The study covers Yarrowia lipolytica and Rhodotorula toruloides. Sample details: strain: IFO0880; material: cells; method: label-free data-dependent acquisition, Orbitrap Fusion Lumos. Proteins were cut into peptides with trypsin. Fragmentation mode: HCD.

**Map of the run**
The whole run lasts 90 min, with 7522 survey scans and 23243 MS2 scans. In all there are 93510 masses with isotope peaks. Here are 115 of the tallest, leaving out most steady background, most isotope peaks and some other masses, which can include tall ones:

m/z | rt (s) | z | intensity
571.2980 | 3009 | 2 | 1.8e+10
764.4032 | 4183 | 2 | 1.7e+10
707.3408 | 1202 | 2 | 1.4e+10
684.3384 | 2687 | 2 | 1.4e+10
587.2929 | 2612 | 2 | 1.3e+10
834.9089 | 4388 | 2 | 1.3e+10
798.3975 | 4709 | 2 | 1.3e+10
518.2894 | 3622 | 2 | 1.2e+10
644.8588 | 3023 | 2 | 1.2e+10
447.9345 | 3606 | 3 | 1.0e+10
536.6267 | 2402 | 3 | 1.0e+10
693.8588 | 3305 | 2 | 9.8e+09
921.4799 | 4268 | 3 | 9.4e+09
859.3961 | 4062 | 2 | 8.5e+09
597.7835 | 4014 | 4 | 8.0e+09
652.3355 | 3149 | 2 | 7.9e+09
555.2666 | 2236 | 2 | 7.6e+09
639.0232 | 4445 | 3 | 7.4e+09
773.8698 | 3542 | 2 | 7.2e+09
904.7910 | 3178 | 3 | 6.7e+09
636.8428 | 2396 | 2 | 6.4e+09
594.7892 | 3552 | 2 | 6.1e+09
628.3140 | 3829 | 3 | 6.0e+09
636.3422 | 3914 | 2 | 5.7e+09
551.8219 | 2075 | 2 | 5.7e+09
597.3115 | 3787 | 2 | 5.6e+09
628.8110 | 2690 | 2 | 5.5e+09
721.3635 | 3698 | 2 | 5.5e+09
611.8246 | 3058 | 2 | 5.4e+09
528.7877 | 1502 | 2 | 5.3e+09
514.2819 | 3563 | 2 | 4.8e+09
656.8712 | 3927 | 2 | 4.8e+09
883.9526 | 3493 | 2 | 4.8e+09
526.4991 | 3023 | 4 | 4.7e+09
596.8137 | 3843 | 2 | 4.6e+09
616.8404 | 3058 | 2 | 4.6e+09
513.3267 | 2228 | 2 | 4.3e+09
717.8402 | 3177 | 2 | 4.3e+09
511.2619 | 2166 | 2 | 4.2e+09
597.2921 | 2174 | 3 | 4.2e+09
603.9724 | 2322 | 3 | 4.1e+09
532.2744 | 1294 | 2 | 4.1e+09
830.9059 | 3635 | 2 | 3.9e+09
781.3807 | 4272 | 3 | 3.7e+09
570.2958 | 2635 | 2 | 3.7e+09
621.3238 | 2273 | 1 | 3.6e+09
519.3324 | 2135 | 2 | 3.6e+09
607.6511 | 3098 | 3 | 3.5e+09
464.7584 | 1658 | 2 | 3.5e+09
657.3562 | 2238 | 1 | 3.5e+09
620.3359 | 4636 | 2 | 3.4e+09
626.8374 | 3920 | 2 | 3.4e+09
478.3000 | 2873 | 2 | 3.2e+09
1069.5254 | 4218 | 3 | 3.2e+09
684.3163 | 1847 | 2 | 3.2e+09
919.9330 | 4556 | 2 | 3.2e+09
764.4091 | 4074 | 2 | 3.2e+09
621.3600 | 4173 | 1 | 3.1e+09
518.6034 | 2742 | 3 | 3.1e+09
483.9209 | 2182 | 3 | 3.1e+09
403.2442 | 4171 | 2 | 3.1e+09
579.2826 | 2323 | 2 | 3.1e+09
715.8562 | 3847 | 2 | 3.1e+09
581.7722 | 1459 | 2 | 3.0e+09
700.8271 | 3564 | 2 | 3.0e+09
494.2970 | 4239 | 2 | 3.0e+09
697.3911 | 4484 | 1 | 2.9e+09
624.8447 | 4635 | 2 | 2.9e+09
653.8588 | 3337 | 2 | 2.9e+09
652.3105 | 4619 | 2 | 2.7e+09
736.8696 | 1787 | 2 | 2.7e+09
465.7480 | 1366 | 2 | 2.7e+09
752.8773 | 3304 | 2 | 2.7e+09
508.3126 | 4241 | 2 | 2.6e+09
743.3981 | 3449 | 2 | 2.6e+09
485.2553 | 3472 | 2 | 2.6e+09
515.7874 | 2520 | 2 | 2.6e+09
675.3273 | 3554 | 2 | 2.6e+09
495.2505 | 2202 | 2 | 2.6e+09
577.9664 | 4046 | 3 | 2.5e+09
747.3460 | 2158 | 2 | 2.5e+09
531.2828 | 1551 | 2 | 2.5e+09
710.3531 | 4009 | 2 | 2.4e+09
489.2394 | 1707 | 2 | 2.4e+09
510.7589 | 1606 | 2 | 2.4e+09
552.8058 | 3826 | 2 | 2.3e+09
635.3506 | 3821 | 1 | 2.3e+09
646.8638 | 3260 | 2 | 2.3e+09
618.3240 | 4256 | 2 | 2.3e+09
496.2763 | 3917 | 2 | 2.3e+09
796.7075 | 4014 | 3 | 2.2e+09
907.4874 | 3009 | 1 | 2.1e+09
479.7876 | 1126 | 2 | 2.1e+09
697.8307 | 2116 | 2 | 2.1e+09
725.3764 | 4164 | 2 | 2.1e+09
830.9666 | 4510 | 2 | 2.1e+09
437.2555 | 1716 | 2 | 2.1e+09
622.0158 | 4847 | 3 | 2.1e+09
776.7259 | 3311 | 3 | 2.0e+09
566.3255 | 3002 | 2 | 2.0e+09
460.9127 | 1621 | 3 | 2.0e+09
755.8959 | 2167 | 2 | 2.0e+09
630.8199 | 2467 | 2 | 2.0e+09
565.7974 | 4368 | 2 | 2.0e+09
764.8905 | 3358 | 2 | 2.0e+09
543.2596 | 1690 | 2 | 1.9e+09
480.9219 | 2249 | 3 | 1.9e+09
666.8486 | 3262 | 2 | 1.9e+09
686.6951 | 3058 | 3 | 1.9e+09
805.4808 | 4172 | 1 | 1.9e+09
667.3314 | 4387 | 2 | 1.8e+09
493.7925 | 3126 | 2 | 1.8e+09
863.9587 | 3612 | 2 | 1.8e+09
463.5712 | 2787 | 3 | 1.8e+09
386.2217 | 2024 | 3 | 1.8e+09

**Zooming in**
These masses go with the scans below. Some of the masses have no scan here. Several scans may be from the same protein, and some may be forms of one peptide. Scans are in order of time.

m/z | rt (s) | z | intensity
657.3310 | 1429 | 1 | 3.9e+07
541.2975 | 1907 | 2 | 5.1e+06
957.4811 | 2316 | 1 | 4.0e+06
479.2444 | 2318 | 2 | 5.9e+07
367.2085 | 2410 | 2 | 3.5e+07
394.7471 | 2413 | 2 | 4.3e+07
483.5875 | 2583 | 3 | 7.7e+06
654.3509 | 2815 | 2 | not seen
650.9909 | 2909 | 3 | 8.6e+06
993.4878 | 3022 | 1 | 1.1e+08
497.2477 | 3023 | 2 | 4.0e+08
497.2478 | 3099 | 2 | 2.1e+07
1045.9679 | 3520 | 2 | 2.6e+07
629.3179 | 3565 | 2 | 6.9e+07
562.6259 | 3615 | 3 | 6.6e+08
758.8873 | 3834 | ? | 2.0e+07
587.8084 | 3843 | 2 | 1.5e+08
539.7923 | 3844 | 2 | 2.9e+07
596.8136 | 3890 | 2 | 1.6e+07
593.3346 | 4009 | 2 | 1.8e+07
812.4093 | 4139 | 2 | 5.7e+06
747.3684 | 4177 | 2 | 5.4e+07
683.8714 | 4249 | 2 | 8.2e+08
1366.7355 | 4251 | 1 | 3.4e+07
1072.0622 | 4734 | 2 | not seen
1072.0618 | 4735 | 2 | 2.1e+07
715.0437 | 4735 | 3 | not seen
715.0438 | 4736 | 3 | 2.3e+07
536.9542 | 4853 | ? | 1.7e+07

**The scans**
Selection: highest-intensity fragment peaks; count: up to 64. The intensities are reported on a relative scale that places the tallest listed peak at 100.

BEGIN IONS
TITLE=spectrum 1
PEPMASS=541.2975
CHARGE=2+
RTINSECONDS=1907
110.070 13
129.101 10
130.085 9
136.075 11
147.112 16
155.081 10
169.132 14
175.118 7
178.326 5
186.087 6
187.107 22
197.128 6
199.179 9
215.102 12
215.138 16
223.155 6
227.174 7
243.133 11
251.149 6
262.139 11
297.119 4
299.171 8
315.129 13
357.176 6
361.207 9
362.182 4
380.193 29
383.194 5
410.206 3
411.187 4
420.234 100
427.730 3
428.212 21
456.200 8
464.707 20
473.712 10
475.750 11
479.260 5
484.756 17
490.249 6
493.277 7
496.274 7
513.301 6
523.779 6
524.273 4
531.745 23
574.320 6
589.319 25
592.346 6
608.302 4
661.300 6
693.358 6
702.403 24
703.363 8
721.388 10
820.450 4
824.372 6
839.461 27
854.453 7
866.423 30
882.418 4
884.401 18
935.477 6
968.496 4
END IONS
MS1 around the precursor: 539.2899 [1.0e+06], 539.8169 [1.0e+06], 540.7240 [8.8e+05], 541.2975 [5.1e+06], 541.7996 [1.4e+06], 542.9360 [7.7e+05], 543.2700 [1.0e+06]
Plausible peptides:
- LEHIVQ(+0.98)VDK, 99%
Source protein: Ammonium-dependent carbamoyl phosphate synthetase (AAT19DRAFT_16681, A0A2T0A411)
Labelled peaks:
Imm-H	110.070
y1-H2O	129.101
y1-NH3	130.085
y1	147.112
internal VD-CO	187.107
internal VD	215.102
a2	215.138
internal HI-CO	223.155
b2	243.133
internal HI	251.149
y2	262.139
y3	361.207
b3-H2O	362.182
b3	380.193
y7(2+)	420.234
y8-H2O(2+)	475.750
internal EHIV	479.260
y8(2+)	484.756
y4	490.249
b4	493.277
y5	589.319
b5	592.346
y6	702.403
b6	721.388
b7	820.450
y7	839.461
b8	935.477
y8	968.496

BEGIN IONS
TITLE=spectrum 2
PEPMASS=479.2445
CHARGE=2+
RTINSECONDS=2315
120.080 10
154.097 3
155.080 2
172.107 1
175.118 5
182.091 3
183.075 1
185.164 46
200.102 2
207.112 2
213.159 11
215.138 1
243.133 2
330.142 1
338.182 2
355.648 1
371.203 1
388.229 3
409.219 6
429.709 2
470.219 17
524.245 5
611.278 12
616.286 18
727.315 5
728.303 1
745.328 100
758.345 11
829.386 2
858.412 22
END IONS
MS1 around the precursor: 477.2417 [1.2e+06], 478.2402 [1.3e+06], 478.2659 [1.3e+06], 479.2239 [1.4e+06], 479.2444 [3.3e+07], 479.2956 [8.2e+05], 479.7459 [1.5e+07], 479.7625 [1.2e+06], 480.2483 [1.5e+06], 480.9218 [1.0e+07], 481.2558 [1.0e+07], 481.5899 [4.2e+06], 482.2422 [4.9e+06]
Plausible peptides:
- VIEC(+125.05)NVR, 99%
Source protein: Ammonium-dependent carbamoyl phosphate synthetase (AAT19DRAFT_16681, A0A2T0A411)
Labelled peaks:
y1	175.118
a2	185.164
b2	213.159
internal IE-CO	215.138
internal IE	243.133
y3-NH3	371.203
y3	388.229
y6(2+)	429.709
y4	616.286
y5-H2O	727.315
y5-NH3	728.303
y5	745.328
y6	858.412

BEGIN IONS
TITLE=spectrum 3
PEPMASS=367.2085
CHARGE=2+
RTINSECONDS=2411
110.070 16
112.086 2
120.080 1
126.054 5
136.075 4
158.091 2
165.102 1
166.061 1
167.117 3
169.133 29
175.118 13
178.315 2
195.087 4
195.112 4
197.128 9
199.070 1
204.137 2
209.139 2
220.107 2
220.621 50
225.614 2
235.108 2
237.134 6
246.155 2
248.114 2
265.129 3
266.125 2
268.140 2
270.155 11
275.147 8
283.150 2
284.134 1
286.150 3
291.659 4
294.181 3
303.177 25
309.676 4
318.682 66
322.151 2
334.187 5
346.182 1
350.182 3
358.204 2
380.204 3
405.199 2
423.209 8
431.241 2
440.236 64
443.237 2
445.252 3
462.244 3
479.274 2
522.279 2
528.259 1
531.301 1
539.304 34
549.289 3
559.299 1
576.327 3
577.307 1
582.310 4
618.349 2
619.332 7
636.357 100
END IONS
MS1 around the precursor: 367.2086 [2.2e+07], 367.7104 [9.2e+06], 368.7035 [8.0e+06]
Plausible peptides:
- PPVHGAR, 99%
Source protein: Aspartate aminotransferase (Rt10032_c05g2275, A0A511KD06)
Labelled peaks:
Imm-H	110.070
Imm-R-NH3	112.086
y1-NH3	158.091
a2	167.117
internal PV-CO	169.133
y1	175.118
internal HG	195.087
b2	195.112
internal PV	197.128
internal VH-CO	209.139
y4(2+)	220.621
internal VH	237.134
y2	246.155
internal HGA	266.125
y5(2+)	270.155
y3-NH3	286.150
b3	294.181
y3	303.177
y6(2+)	318.682
internal PVH	334.187
prec-H2O(2+)	358.204
y4-NH3	423.209
b4	431.241
y4	440.236
internal PVHGA	462.244
y5-NH3	522.279
a6	531.301
y5	539.304
b6	559.299
y6-NH3	619.332
y6	636.357

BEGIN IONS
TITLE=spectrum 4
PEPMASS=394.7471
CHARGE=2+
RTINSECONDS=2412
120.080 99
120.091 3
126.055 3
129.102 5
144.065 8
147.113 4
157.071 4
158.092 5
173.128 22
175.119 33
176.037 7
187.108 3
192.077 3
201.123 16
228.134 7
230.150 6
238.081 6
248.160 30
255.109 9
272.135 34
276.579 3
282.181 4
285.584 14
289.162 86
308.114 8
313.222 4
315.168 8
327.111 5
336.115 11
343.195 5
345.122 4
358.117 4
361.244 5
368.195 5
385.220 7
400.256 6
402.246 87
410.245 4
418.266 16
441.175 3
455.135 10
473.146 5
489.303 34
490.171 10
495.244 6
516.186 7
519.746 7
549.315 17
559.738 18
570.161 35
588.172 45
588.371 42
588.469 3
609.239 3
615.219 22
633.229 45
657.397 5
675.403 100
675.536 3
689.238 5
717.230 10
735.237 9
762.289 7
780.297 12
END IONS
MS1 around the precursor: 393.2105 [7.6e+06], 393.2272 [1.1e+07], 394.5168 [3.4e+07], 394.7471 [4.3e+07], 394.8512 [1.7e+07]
Plausible peptides:
- ISVAGITK, 99%
Source protein: Aspartate aminotransferase (Rt10032_c05g2275, A0A511KD06)
Labelled peaks:
y1-H2O	129.102
y1	147.113
a2	173.128
b2	201.123
internal VAG	228.134
y2-H2O	230.150
y2	248.160
b3-H2O	282.181
internal SVAG	315.168
internal AGIT	343.195
y3	361.244
y4-H2O	400.256
y4	418.266
y5	489.303
y6	588.371
y7-H2O	657.397
y7	675.403

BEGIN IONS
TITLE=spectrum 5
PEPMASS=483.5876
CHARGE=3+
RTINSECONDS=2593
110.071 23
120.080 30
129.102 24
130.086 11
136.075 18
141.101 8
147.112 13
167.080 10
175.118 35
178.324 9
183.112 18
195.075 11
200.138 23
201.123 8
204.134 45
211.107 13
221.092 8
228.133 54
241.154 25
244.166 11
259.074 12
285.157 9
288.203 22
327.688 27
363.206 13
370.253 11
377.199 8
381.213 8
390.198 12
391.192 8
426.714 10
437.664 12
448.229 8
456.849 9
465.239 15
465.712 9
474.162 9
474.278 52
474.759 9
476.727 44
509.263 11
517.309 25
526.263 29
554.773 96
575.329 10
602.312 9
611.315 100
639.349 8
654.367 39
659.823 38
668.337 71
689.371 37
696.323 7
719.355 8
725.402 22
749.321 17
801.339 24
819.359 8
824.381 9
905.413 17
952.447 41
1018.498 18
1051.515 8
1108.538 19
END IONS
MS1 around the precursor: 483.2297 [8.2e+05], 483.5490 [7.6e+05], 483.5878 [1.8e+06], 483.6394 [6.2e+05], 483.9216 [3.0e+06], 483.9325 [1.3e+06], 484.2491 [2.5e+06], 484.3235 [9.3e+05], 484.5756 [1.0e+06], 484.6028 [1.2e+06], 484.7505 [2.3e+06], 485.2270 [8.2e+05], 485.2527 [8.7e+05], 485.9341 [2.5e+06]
Plausible peptides:
- INLGVGAYRDADGK, 99%
Source protein: Aspartate aminotransferase (Rt10032_c05g2275, A0A511KD06)
Labelled peaks:
y1-H2O	129.102
y1-NH3	130.086
Imm-Y	136.075
y1	147.112
a2	200.138
y2	204.134
b2-NH3	211.107
b2	228.133
internal NLG	285.157
b4-NH3	381.213
y4	390.198
internal GAYR	448.229
y9(2+)	476.727
y10(2+)	526.263
y11(2+)	554.773
y12-H2O(2+)	602.312
y12(2+)	611.315
y13-NH3(2+)	659.823
y13(2+)	668.337
y7	824.381
y9	952.447
y10	1051.515
y11	1108.538

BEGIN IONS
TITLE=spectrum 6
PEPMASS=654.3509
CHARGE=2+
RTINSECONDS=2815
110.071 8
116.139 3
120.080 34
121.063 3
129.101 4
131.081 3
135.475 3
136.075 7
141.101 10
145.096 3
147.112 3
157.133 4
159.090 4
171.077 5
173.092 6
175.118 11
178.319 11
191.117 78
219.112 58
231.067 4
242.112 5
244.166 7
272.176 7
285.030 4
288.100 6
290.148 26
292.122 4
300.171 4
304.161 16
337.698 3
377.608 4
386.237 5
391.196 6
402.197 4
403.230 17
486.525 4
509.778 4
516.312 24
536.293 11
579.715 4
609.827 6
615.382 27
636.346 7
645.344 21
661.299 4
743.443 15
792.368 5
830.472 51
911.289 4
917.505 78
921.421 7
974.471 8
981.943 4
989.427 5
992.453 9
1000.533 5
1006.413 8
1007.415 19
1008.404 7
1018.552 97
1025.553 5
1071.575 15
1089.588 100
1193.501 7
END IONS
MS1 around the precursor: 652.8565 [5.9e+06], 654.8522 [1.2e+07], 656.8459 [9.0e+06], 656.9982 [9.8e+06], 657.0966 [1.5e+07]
Plausible peptides:
- AFATSSQVLVER, 99%
Source protein: Ammonium-dependent carbamoyl phosphate synthetase (AAT19DRAFT_16681, A0A2T0A411)
Labelled peaks:
Imm-F	120.080
internal AT-CO	145.096
internal AT	173.092
y1	175.118
a2	191.117
b2	219.112
b3	290.148
y2	304.161
b4	391.196
internal SSQV	402.197
y3	403.230
y9(2+)	509.778
y4	516.312
y10-H2O(2+)	536.293
y11-H2O(2+)	609.827
y5	615.382
prec-H2O(2+)	645.344
y6	743.443
y7	830.472
y8	917.505
y9-H2O	1000.533
y9	1018.552
y10-H2O	1071.575
y10	1089.588

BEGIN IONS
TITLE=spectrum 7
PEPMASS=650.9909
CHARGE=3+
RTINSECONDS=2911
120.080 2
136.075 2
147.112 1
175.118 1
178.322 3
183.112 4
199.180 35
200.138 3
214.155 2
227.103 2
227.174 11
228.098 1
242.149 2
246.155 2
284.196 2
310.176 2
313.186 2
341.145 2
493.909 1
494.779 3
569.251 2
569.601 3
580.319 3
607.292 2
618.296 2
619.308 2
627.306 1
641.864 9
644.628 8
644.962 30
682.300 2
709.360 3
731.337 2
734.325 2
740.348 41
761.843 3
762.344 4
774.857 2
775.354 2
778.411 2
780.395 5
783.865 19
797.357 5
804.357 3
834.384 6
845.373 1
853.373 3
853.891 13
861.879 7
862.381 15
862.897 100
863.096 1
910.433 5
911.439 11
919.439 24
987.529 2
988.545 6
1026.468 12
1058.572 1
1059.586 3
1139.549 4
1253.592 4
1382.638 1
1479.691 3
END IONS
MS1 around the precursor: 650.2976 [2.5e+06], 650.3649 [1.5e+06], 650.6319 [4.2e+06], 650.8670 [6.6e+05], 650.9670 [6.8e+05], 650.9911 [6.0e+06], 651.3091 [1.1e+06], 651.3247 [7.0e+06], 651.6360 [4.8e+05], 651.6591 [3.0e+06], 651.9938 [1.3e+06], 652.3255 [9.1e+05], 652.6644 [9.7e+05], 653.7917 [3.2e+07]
Plausible peptides:
- ILGTSPENIDMAENRYK, 99%
Source protein: Ammonium-dependent carbamoyl phosphate synthetase (AAT19DRAFT_16681, A0A2T0A411)
Labelled peaks:
Imm-Y	136.075
y1	147.112
a2	199.180
internal PE	227.103
b2	227.174
b3	284.196
y2	310.176
internal PEN	341.145
internal PENID	569.251
y4	580.319
y10-H2O(2+)	618.296
y10(2+)	627.306
y5	709.360
y12-H2O(2+)	731.337
y12(2+)	740.348
y13-H2O(2+)	774.857
y13-NH3(2+)	775.354
y6	780.395
y13(2+)	783.865
y14(2+)	834.384
y15-H2O(2+)	853.891
y15(2+)	862.897
y16-H2O(2+)	910.433
y7	911.439
y16(2+)	919.439
y8	1026.468
y9	1139.549
y10	1253.592
y11	1382.638
y12	1479.691

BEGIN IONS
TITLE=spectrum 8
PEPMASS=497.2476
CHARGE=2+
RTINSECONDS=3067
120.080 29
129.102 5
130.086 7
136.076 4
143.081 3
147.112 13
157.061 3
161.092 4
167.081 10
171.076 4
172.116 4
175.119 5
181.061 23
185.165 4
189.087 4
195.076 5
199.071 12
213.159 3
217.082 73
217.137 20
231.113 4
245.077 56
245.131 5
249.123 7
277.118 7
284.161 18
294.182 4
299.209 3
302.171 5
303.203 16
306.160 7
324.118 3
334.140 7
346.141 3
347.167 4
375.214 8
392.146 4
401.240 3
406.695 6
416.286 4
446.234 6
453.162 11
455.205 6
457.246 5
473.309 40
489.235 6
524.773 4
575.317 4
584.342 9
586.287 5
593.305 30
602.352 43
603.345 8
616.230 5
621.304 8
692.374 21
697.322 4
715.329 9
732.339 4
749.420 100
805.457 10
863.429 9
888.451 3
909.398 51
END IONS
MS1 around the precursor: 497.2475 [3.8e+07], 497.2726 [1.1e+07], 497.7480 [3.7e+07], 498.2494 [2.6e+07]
Plausible peptides:
- DEFEGLGVK, 99%
Source protein: Ammonium-dependent carbamoyl phosphate synthetase (AAT19DRAFT_16681, A0A2T0A411)
Labelled peaks:
Imm-F	120.080
y1-H2O	129.102
y1-NH3	130.086
y1	147.112
a2	217.082
b2	245.077
internal EF-CO	249.123
internal EF	277.118
y3	303.203
internal FEG	334.140
y7(2+)	375.214
b3	392.146
y4	416.286
y5	473.309
y6-H2O	584.342
y6	602.352
y7	749.420
Probable co-eluting peptide: STLVFVGDR (2+, m/z 497.27): y1 175.119, b2 189.087, b3 302.171, y3 347.167, b4 401.240, y4 446.234, y5 593.305, y6 692.374, y7 805.457

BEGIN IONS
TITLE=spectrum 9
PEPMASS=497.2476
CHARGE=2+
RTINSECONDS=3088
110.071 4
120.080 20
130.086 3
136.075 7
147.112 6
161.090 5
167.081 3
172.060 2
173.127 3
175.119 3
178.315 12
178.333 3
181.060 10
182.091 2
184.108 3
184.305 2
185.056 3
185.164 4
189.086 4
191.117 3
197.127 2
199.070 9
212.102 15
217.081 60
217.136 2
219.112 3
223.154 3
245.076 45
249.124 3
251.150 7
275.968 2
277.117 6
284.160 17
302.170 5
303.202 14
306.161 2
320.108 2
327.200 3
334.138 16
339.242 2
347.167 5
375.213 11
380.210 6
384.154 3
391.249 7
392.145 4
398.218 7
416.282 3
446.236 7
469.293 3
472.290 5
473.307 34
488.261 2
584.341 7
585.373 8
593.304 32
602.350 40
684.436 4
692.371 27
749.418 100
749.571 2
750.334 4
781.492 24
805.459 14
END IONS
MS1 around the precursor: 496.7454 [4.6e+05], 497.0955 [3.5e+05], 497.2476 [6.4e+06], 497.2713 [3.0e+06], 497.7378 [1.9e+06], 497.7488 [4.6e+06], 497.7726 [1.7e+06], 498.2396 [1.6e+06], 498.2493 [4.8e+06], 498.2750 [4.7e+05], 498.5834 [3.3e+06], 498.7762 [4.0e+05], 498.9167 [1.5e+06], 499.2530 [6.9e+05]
Same precursor as scan 8 and at about the same time. The peaks in common include that scan's b3, y1, y3, y4, y5, y6, y7 and y7(2+).
Plausible peptides:
- DEFEGLGVK, 99%
Source protein: Ammonium-dependent carbamoyl phosphate synthetase (AAT19DRAFT_16681, A0A2T0A411)
Labelled peaks:
Imm-F	120.080
y1-NH3	130.086
y1	147.112
a2	217.081
b2	245.076
internal EF-CO	249.124
internal EF	277.117
y3	303.202
internal GLGV	327.200
internal FEG	334.138
y7(2+)	375.213
b3	392.145
y4	416.282
y5	473.307
y6-H2O	584.341
y6	602.350
y7	749.418
Probable co-eluting peptide: STLVFVGDR (2+, m/z 497.27): y1 175.119, b2 189.086, b3 302.170, y3 347.167, y4 446.236, y5 593.304, y6 692.371, y7 805.459

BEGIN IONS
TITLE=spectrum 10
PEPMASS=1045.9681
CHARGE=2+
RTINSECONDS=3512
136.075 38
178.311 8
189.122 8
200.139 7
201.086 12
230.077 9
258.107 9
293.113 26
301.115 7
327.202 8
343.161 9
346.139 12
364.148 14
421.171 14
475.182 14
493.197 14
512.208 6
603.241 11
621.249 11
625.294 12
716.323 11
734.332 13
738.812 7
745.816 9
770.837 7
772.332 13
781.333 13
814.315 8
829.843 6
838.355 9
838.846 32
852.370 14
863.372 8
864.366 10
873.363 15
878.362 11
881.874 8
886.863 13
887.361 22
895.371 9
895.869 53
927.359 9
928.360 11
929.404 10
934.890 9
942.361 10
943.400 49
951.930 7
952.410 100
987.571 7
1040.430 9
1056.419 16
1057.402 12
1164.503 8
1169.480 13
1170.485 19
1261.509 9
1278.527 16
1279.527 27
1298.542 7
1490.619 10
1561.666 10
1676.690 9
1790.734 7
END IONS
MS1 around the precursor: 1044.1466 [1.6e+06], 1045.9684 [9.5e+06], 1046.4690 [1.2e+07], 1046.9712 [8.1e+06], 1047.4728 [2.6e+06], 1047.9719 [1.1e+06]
Plausible peptides:
- EAYEQLEYHDPNADNLVA, 99%
Source protein: Ammonium-dependent carbamoyl phosphate synthetase (AAT19DRAFT_16681, A0A2T0A411)
Labelled peaks:
Imm-Y	136.075
y2	189.122
b2	201.086
internal NAD	301.115
internal NLV	327.202
internal DNL	343.161
b3-H2O	346.139
b3	364.148
internal YEQ	421.171
b4-H2O	475.182
b4	493.197
internal PNADN	512.208
b5-H2O	603.241
b5	621.249
internal PNADNL	625.294
b6-H2O	716.323
b6	734.332
b13-NH3(2+)	772.332
b14-NH3(2+)	829.843
b14(2+)	838.355
b7	863.372
b15-NH3(2+)	886.863
b15-NH3(2+)+i	887.361
b15(2+)	895.371
b16-NH3(2+)	943.400
b10-NH3	1261.509
b10	1278.527

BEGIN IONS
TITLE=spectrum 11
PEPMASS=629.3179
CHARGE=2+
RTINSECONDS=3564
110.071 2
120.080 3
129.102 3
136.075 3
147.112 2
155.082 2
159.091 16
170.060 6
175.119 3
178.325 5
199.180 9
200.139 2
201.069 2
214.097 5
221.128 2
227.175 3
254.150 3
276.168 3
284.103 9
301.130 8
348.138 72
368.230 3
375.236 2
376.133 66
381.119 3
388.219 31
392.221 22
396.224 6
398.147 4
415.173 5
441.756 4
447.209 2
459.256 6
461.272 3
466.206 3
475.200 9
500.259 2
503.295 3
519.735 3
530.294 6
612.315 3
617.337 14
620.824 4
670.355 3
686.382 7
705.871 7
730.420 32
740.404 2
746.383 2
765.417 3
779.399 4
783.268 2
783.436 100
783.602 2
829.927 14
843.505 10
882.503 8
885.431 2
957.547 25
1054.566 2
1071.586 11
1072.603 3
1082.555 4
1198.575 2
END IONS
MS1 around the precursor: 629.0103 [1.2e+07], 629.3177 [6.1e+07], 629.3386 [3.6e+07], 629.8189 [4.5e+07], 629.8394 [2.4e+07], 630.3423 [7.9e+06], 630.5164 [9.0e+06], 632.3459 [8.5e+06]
Plausible peptides:
- C(+125.05)FVPGVAAPGSK, 99%
Source protein: Ammonium-dependent carbamoyl phosphate synthetase (AAT19DRAFT_16681, A0A2T0A411)
Labelled peaks:
Imm-F	120.080
y1-H2O	129.102
y1	147.112
internal PG	155.082
a1	201.069
internal VPG	254.150
a2	348.138
b2	376.133
y4	388.219
y9(2+)	392.221
internal PGVAA	396.224
y10(2+)	441.756
a3	447.209
y5	459.256
b3	475.200
y6	530.294
y8	686.382
y9	783.436
y10	882.503
Probable co-eluting peptide: WNNILNQVTR (2+, m/z 629.34): y1 175.119, y2 276.168, b2 301.130, y3 375.236, b3 415.173, y4 503.295, y5 617.337, y6 730.420, y7 843.505, y8 957.547, y9 1071.586

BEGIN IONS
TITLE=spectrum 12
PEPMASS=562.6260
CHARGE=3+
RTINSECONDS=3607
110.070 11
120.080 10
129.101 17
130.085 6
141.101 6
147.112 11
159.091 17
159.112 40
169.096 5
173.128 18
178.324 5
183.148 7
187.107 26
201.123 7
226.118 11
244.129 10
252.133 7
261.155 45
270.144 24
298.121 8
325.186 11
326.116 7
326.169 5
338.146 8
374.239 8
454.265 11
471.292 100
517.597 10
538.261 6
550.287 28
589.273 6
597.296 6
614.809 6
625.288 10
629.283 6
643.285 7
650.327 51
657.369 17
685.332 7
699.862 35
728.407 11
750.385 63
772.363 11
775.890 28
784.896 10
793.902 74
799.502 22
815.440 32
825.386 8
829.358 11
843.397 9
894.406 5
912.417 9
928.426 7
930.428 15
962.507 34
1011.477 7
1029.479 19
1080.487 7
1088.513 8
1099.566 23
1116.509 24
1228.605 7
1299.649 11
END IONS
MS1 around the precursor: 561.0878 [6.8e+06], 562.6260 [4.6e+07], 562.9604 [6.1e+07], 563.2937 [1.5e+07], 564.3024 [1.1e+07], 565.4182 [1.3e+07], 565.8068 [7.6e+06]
Plausible peptides:
- VSTVAEHFSAWPLNK, 99%
Source protein: Ammonium-dependent carbamoyl phosphate synthetase (AAT19DRAFT_16681, A0A2T0A411)
Labelled peaks:
Imm-H	110.070
Imm-F	120.080
y1-H2O	129.101
y1-NH3	130.085
y1	147.112
Imm-W	159.091
a2	159.112
b2-H2O	169.096
internal TV-CO	173.128
b2	187.107
internal TV	201.123
y2-NH3	244.129
y2	261.155
b3-H2O	270.144
internal PLN	325.186
internal AEH	338.146
y3	374.239
y4-NH3	454.265
y4	471.292
y9(2+)	550.287
y10(2+)	614.809
y11(2+)	650.327
y5	657.369
y12(2+)	699.862
y6	728.407
y13(2+)	750.385
y14-H2O(2+)	784.896
y14(2+)	793.902
y7	815.440
y8	962.507
y9	1099.566
y10	1228.605
y11	1299.649

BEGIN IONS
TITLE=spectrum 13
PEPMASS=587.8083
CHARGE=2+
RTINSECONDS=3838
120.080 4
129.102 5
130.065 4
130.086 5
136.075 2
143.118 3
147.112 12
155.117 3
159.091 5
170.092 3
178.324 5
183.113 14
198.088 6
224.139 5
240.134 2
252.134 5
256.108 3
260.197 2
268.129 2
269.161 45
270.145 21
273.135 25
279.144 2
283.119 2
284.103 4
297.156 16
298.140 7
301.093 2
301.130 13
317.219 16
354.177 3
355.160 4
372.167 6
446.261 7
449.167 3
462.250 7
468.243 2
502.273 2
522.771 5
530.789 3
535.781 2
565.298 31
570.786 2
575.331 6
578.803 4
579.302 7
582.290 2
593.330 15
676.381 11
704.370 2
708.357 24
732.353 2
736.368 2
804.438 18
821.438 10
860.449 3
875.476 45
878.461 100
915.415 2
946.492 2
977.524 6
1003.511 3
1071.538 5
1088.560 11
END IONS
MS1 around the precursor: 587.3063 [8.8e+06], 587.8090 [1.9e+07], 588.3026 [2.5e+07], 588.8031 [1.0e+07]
Plausible peptides:
- NT(-18.01)VGLDFEGLK, 90%
Source protein: Aspartate aminotransferase (Rt10032_c05g2275, A0A511KD06)
Labelled peaks:
Imm-F	120.080
y1-H2O	129.102
y1-NH3	130.086
y1	147.112
internal T(-18.01)V-CO	155.117
a2	170.092
internal T(-18.01)V	183.113
b2	198.088
internal T(-18.01)VG	240.134
y2	260.197
a3	269.161
b3-H2O	279.144
b3	297.156
y3	317.219
b4	354.177
y4	446.261
internal DFEG	449.167
y10(2+)	530.789
prec-H2O(2+)	578.803
prec-NH3(2+)	579.302
b6	582.290
y5	593.330
y6	708.357
y7	821.438
y8-H2O	860.449
y8	878.461
b9	915.415
y9	977.524

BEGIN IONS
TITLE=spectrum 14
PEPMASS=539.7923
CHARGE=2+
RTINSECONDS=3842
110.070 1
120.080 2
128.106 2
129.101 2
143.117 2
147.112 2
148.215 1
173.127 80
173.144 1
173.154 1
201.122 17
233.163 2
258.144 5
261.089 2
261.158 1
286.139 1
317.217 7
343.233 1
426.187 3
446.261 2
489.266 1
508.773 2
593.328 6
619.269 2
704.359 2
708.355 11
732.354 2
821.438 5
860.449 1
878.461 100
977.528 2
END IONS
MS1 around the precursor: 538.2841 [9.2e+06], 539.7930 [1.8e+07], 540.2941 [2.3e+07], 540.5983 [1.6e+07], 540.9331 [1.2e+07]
Compared with scan 13, this peptide measures about 96.03 Da lighter. The two peak together, so the shorter may have broken off the longer in the ion source. Shared peaks include that scan's y1, y3, y4, y5, y6, y7, y8 and y9. Shifted by that mass: that scan's b3 to 201.122 (b2 here), b4 to 258.144 (b3 here).
Plausible peptides:
- TVGLDFEGLK, 99%
Source protein: Aspartate aminotransferase (Rt10032_c05g2275, A0A511KD06)
Labelled peaks:
Imm-F	120.080
y1-H2O	129.101
y1	147.112
a2	173.127
b2	201.122
b3	258.144
internal GLD	286.139
y3	317.217
y4	446.261
y9(2+)	489.266
y5	593.328
y6	708.355
y7	821.438
y8-H2O	860.449
y8	878.461
y9	977.528

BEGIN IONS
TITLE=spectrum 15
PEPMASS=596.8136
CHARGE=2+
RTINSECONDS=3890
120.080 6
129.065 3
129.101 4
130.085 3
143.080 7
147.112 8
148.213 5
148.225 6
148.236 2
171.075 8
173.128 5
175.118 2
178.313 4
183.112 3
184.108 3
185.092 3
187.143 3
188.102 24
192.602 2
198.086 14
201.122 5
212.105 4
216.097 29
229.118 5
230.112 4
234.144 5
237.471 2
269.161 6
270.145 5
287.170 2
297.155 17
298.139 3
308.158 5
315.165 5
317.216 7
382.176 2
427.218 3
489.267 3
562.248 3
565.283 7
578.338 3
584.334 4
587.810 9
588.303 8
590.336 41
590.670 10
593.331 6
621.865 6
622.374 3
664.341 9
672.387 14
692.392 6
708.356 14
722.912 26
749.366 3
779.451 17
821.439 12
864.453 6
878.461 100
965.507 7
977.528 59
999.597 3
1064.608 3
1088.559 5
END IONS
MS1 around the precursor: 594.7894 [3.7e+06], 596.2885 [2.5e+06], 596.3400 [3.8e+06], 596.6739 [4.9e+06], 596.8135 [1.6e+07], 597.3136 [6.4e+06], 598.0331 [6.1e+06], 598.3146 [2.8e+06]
Against scan 13, the neutral mass is about 18.01 Da heavier. Recurring here: scan 13's y1, y3, y5, y6, y7, y8 and y9. Moved by the same mass: that scan's b2 to 216.097, b3 to 315.165.
Plausible peptides:
- NTVGLDFEGLK, 99%
Source protein: Aspartate aminotransferase (Rt10032_c05g2275, A0A511KD06)
Labelled peaks:
Imm-F	120.080
y1-H2O	129.101
y1-NH3	130.085
y1	147.112
internal TV-CO	173.128
internal TV-H2O	183.112
a2	188.102
b2-H2O	198.086
internal TV	201.122
b2	216.097
internal LD	229.118
a3	287.170
b3-H2O	297.155
b3-NH3	298.139
b3	315.165
y3	317.216
y9(2+)	489.267
prec-H2O(2+)	587.810
prec-NH3(2+)	588.303
y5	593.331
y6	708.356
y7	821.439
y8	878.461
y9	977.528

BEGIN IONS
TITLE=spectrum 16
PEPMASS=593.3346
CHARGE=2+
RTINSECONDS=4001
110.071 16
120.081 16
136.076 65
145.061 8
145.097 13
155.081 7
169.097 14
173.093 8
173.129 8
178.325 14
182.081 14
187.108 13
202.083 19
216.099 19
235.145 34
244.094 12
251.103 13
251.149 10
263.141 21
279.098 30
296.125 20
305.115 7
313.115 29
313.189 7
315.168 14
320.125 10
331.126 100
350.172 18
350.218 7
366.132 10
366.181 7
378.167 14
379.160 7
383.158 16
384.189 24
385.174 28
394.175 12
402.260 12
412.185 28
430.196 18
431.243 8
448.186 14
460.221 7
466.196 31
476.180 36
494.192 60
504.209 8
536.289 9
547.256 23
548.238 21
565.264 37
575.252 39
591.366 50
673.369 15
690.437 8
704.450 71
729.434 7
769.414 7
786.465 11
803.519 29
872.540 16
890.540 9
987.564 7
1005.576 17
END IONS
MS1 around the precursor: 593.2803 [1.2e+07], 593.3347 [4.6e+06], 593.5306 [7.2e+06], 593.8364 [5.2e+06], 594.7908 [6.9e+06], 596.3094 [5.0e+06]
Plausible peptides:
- IHVAGLIVSNY, 99%
Source protein: Ammonium-dependent carbamoyl phosphate synthetase (AAT19DRAFT_16681, A0A2T0A411)
Labelled peaks:
Imm-H	110.071
Imm-Y	136.076
y1	182.081
b2	251.149
y2-NH3	279.098
y2	296.125
b3	350.218
y3-NH3	366.132
y3	383.158
b8(2+)	402.260
b6	591.366
b7	704.450
b8	803.519
b9-H2O	872.540
b9	890.540
b10-NH3	987.564

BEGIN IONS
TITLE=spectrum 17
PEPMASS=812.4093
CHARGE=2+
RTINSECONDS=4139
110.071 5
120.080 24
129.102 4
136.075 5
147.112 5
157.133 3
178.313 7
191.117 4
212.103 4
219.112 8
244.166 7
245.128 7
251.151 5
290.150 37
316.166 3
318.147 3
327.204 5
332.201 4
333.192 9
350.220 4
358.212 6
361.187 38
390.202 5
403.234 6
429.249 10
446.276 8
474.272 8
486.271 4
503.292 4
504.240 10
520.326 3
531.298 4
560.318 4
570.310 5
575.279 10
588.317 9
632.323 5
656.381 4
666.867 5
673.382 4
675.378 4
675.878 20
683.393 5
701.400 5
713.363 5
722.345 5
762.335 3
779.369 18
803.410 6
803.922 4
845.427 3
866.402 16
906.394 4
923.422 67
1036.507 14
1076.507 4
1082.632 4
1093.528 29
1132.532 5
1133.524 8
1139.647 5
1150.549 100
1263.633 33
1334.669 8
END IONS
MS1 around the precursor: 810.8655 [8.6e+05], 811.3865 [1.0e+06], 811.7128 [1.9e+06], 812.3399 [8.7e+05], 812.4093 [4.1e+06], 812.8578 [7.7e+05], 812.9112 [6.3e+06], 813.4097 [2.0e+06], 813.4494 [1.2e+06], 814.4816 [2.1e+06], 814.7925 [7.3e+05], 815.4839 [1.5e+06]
Plausible peptides:
- AAFALGGLGSGFANNEK, 99%
Source protein: Ammonium-dependent carbamoyl phosphate synthetase (AAT19DRAFT_16681, A0A2T0A411)
Labelled peaks:
Imm-F	120.080
y1-H2O	129.102
y1	147.112
internal AF-CO	191.117
internal AF	219.112
b3	290.150
a4	333.192
b4	361.187
y3	390.202
internal AFAL	403.234
a5	446.276
b5	474.272
y4	504.240
b6	531.298
a7	560.318
b7-H2O	570.310
y5	575.279
b7	588.317
y13(2+)	632.323
b8-H2O	683.393
b8	701.400
y6	722.345
y7-NH3	762.335
y7	779.369
prec-H2O(2+)	803.410
y8	866.402
y9-NH3	906.394
y9	923.422
y10	1036.507
y11-NH3	1076.507
y11	1093.528
y12-H2O	1132.532
y12-NH3	1133.524
y12	1150.549
y13	1263.633
y14	1334.669

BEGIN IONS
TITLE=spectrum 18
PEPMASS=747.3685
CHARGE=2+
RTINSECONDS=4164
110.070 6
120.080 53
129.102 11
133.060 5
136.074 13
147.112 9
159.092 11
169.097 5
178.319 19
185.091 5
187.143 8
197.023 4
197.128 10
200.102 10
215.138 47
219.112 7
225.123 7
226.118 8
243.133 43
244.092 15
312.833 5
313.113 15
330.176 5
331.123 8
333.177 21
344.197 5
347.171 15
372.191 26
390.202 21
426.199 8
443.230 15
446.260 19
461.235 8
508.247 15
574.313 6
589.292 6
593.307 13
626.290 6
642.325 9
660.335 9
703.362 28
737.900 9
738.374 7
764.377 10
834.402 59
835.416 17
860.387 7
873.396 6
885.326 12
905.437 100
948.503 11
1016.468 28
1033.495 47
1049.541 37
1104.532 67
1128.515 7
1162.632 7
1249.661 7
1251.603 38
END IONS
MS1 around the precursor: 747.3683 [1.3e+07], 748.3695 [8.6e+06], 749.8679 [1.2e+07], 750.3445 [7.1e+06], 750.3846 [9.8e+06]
Plausible peptides:
- ELFAQAMEQIGEK, 99%
Source protein: Ammonium-dependent carbamoyl phosphate synthetase (AAT19DRAFT_16681, A0A2T0A411)
Labelled peaks:
Imm-F	120.080
y1-H2O	129.102
y1	147.112
internal AQ	200.102
a2	215.138
internal FA	219.112
b2-H2O	225.123
b2	243.133
y3	333.177
internal FAQ	347.171
b3-H2O	372.191
b3	390.202
b4-H2O	443.230
y4	446.260
b4	461.235
y9-H2O(2+)	508.247
y5	574.313
b5	589.292
b6-H2O	642.325
b6	660.335
y6	703.362
y7	834.402
y8	905.437
y9-NH3	1016.468
y9	1033.495
y10	1104.532
y11	1251.603

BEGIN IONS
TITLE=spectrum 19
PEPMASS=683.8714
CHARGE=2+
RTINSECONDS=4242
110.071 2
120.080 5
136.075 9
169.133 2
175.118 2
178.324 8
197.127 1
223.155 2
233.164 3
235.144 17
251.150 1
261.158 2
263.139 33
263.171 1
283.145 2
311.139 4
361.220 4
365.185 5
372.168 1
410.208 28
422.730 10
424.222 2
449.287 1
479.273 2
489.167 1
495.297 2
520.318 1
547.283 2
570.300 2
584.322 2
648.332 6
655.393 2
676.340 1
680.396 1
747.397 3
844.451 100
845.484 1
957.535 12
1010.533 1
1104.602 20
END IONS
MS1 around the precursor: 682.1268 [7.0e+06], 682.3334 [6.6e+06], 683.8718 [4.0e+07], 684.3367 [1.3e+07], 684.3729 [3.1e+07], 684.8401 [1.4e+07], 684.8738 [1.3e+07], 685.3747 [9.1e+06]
Plausible peptides:
- VYFLPVTADSVR, 99%
Source protein: Ammonium-dependent carbamoyl phosphate synthetase (AAT19DRAFT_16681, A0A2T0A411)
Labelled peaks:
Imm-F	120.080
Imm-Y	136.075
internal PV-CO	169.133
y1	175.118
internal PV	197.127
internal FL-CO	233.164
a2	235.144
internal FL	261.158
b2	263.139
internal YF-CO	283.145
internal YF	311.139
y3	361.220
b3	410.208
y8(2+)	422.730
internal YFL	424.222
y9(2+)	479.273
y5	547.283
y6	648.332
y7	747.397
y8	844.451
y9	957.535
y10	1104.602

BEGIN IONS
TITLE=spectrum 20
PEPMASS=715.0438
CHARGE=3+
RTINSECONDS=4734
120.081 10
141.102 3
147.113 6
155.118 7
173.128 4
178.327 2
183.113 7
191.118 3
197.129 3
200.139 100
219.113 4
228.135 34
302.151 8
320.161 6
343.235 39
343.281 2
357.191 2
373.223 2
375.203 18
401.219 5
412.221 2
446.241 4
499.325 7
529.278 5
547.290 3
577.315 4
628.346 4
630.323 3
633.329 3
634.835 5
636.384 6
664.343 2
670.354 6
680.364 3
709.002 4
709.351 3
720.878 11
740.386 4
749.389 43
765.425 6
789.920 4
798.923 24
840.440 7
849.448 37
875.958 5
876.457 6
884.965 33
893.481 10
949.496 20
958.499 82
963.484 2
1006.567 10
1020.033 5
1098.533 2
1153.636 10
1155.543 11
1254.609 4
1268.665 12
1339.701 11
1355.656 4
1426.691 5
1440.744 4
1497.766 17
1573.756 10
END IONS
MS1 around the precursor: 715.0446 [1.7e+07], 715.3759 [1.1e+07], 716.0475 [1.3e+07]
Plausible peptides:
- NIFATVGTADFLQEHGVPVK, 99%
Source protein: Ammonium-dependent carbamoyl phosphate synthetase (AAT19DRAFT_16681, A0A2T0A411)
Labelled peaks:
Imm-F	120.081
y1	147.113
internal FA-CO	191.118
internal VP	197.129
a2	200.139
internal FA	219.113
b2	228.135
internal FAT-H2O	302.151
internal FAT	320.161
y3	343.235
b3-H2O	357.191
b3	375.203
b4	446.241
y5	499.325
b5-H2O	529.278
b5	547.290
b6-H2O	628.346
y11(2+)	634.835
y6	636.384
y12(2+)	670.354
y13(2+)	720.878
y14-H2O(2+)	740.386
y14(2+)	749.389
y7	765.425
y15-H2O(2+)	789.920
y15(2+)	798.923
y16-H2O(2+)	840.440
y16(2+)	849.448
y17-H2O(2+)	875.958
y8-NH3	876.457
y17(2+)	884.965
y8	893.481
y18-H2O(2+)	949.496
y18(2+)	958.499
y9	1006.567
y10	1153.636
y11	1268.665
y12	1339.701
y13	1440.744
y14	1497.766

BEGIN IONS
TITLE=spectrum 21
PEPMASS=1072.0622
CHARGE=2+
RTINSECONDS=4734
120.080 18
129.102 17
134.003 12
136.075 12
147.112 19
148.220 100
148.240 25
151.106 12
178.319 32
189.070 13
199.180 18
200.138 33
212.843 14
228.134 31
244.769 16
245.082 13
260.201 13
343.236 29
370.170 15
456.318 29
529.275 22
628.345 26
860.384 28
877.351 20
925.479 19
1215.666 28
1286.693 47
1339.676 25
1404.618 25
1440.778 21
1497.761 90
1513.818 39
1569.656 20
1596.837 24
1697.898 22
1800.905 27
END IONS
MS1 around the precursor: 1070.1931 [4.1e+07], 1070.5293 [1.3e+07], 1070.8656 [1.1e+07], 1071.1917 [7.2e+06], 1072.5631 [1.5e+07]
The same neutral mass as scan 20, at another charge and at about the same time. The peaks in common include that scan's b2, y1, y3, y12 and y14.
Plausible peptides:
- NIFATVGTADFLQEHGVPVK, 90%
Source protein: Ammonium-dependent carbamoyl phosphate synthetase (AAT19DRAFT_16681, A0A2T0A411)
Labelled peaks:
Imm-F	120.080
y1-H2O	129.102
y1	147.112
a2	200.138
b2	228.134
y3	343.236
b5-H2O	529.275
b6-H2O	628.345
y12	1339.676
y14	1497.761
y15	1596.837
y16	1697.898
b17	1800.905

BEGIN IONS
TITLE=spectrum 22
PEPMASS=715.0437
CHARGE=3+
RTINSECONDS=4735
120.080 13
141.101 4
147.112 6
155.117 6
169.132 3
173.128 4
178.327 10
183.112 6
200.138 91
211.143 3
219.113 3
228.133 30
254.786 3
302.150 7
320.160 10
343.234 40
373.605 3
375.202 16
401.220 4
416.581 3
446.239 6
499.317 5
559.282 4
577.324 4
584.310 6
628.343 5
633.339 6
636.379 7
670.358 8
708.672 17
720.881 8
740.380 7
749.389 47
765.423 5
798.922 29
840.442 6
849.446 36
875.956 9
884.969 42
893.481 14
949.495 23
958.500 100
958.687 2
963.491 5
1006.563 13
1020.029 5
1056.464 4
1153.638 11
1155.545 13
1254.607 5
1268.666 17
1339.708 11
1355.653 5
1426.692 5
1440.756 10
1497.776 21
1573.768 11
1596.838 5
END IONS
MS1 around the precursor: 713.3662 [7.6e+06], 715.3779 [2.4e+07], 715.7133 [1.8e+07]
Same precursor as scan 20 and at about the same time. Recurring here: that scan's y13, y13(2+), y14, y14(2+), y15(2+), y16(2+), y17(2+) and y18(2+).
Plausible peptides:
- NIFATVGTADFLQEHGVPVK, 99%
Source protein: Ammonium-dependent carbamoyl phosphate synthetase (AAT19DRAFT_16681, A0A2T0A411)
Labelled peaks:
Imm-F	120.080
y1	147.112
a2	200.138
internal FA	219.113
b2	228.133
internal FAT-H2O	302.150
internal FAT	320.160
y3	343.234
b3	375.202
b4	446.239
y5	499.317
y10(2+)	577.324
b6-H2O	628.343
y6	636.379
y12(2+)	670.358
y13(2+)	720.881
y14-H2O(2+)	740.380
y14(2+)	749.389
y7	765.423
y15(2+)	798.922
y16-H2O(2+)	840.442
y16(2+)	849.446
y17-H2O(2+)	875.956
y17(2+)	884.969
y8	893.481
y18-H2O(2+)	949.495
y18(2+)	958.500
y9	1006.563
y10	1153.638
y11	1268.666
y12	1339.708
y13	1440.756
y14	1497.776
y15	1596.838

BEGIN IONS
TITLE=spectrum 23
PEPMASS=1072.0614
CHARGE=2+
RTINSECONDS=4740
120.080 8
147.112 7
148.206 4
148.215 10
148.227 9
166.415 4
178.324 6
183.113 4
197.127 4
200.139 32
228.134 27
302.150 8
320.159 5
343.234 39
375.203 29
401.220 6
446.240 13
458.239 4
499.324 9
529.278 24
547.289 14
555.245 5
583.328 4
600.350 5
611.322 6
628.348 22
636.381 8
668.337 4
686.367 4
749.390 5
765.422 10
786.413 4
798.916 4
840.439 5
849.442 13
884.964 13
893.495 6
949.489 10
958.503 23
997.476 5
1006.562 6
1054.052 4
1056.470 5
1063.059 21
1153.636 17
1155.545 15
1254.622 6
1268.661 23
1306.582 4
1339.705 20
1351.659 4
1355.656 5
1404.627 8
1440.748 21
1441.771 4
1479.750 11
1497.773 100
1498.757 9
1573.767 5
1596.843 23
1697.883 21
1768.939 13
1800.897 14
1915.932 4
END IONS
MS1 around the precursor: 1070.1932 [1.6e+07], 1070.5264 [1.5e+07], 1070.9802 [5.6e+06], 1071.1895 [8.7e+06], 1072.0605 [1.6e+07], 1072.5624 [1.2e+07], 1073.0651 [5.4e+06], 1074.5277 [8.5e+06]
Same neutral mass as scan 22, at another charge and at about the same time. Shared peaks include that scan's y13, y14, y14(2+), y15, y15(2+), y16(2+), y17(2+) and y18(2+).
Plausible peptides:
- NIFATVGTADFLQEHGVPVK, 99%
Source protein: Ammonium-dependent carbamoyl phosphate synthetase (AAT19DRAFT_16681, A0A2T0A411)
Labelled peaks:
Imm-F	120.080
y1	147.112
internal VP	197.127
a2	200.139
b2	228.134
internal FAT-H2O	302.150
internal FAT	320.159
y3	343.234
b3	375.203
b4	446.240
y5	499.324
b5-H2O	529.278
b5	547.289
b6-H2O	628.348
y6	636.381
y14(2+)	749.390
y7	765.422
b8-H2O	786.413
y15(2+)	798.916
y16-H2O(2+)	840.439
y16(2+)	849.442
y17(2+)	884.964
y8	893.495
b18(2+)	949.489
y18(2+)	958.503
y9	1006.562
prec-H2O(2+)	1063.059
y10	1153.636
y11	1268.661
y12	1339.705
y13	1440.748
y14-H2O	1479.750
y14	1497.773
y15	1596.843
y16	1697.883
y17	1768.939
b17	1800.897

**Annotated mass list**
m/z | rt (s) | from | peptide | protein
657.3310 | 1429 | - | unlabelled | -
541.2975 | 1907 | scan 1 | LEHIVQ(+0.98)VDK | Ammonium-dependent carbamoyl phosphate synthetase (A0A2T0A411)
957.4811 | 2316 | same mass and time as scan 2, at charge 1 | VIEC(+125.05)NVR | Ammonium-dependent carbamoyl phosphate synthetase (A0A2T0A411)
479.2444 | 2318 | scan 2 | VIEC(+125.05)NVR | Ammonium-dependent carbamoyl phosphate synthetase (A0A2T0A411)
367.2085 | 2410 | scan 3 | PPVHGAR | Aspartate aminotransferase (A0A511KD06)
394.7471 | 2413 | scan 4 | ISVAGITK | Aspartate aminotransferase (A0A511KD06)
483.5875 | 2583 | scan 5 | INLGVGAYRDADGK | Aspartate aminotransferase (A0A511KD06)
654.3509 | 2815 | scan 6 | AFATSSQVLVER | Ammonium-dependent carbamoyl phosphate synthetase (A0A2T0A411)
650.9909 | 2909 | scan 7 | ILGTSPENIDMAENRYK | Ammonium-dependent carbamoyl phosphate synthetase (A0A2T0A411)
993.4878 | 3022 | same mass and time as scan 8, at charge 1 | DEFEGLGVK | Ammonium-dependent carbamoyl phosphate synthetase (A0A2T0A411)
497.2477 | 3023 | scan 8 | DEFEGLGVK | Ammonium-dependent carbamoyl phosphate synthetase (A0A2T0A411)
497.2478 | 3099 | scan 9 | DEFEGLGVK | Ammonium-dependent carbamoyl phosphate synthetase (A0A2T0A411)
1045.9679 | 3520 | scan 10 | EAYEQLEYHDPNADNLVA | Ammonium-dependent carbamoyl phosphate synthetase (A0A2T0A411)
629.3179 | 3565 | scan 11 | C(+125.05)FVPGVAAPGSK | Ammonium-dependent carbamoyl phosphate synthetase (A0A2T0A411)
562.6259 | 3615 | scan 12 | VSTVAEHFSAWPLNK | Ammonium-dependent carbamoyl phosphate synthetase (A0A2T0A411)
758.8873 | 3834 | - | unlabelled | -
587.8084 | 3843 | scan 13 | NT(-18.01)VGLDFEGLK | Aspartate aminotransferase (A0A511KD06)
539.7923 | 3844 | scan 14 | TVGLDFEGLK | Aspartate aminotransferase (A0A511KD06)
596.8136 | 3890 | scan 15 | NTVGLDFEGLK | Aspartate aminotransferase (A0A511KD06)
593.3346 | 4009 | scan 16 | IHVAGLIVSNY | Ammonium-dependent carbamoyl phosphate synthetase (A0A2T0A411)
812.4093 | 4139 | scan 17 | AAFALGGLGSGFANNEK | Ammonium-dependent carbamoyl phosphate synthetase (A0A2T0A411)
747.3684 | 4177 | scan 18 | ELFAQAMEQIGEK | Ammonium-dependent carbamoyl phosphate synthetase (A0A2T0A411)
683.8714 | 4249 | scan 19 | VYFLPVTADSVR | Ammonium-dependent carbamoyl phosphate synthetase (A0A2T0A411)
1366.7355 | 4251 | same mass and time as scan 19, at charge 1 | VYFLPVTADSVR | Ammonium-dependent carbamoyl phosphate synthetase (A0A2T0A411)
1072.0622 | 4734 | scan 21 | NIFATVGTADFLQEHGVPVK | Ammonium-dependent carbamoyl phosphate synthetase (A0A2T0A411)
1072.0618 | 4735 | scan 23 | NIFATVGTADFLQEHGVPVK | Ammonium-dependent carbamoyl phosphate synthetase (A0A2T0A411)
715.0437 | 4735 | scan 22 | NIFATVGTADFLQEHGVPVK | Ammonium-dependent carbamoyl phosphate synthetase (A0A2T0A411)
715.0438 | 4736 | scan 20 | NIFATVGTADFLQEHGVPVK | Ammonium-dependent carbamoyl phosphate synthetase (A0A2T0A411)
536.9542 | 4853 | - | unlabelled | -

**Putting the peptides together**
- Scans 1, 2, 6, 7, 8, 9, 10, 11, 12, 16, 17, 18, 19, 20, 21, 22 and 23: 13 peptides of Ammonium-dependent carbamoyl phosphate synthetase (AAT19DRAFT_16681, A0A2T0A411). These scans cover residues 84-94, 162-179, 495-506, 535-543, 559-571, 599-615, 624-635, 886-894, 1080-1096, 1258-1264, 1388-1407, 1516-1527 and 1614-1628 of its 2253 residues.
- Scans 3, 4, 5, 13, 14 and 15: 5 peptides of Aspartate aminotransferase (Rt10032_c05g2275, A0A511KD06). These scans cover residues 52-65, 177-187, 311-317 and 400-407 of its 425 residues.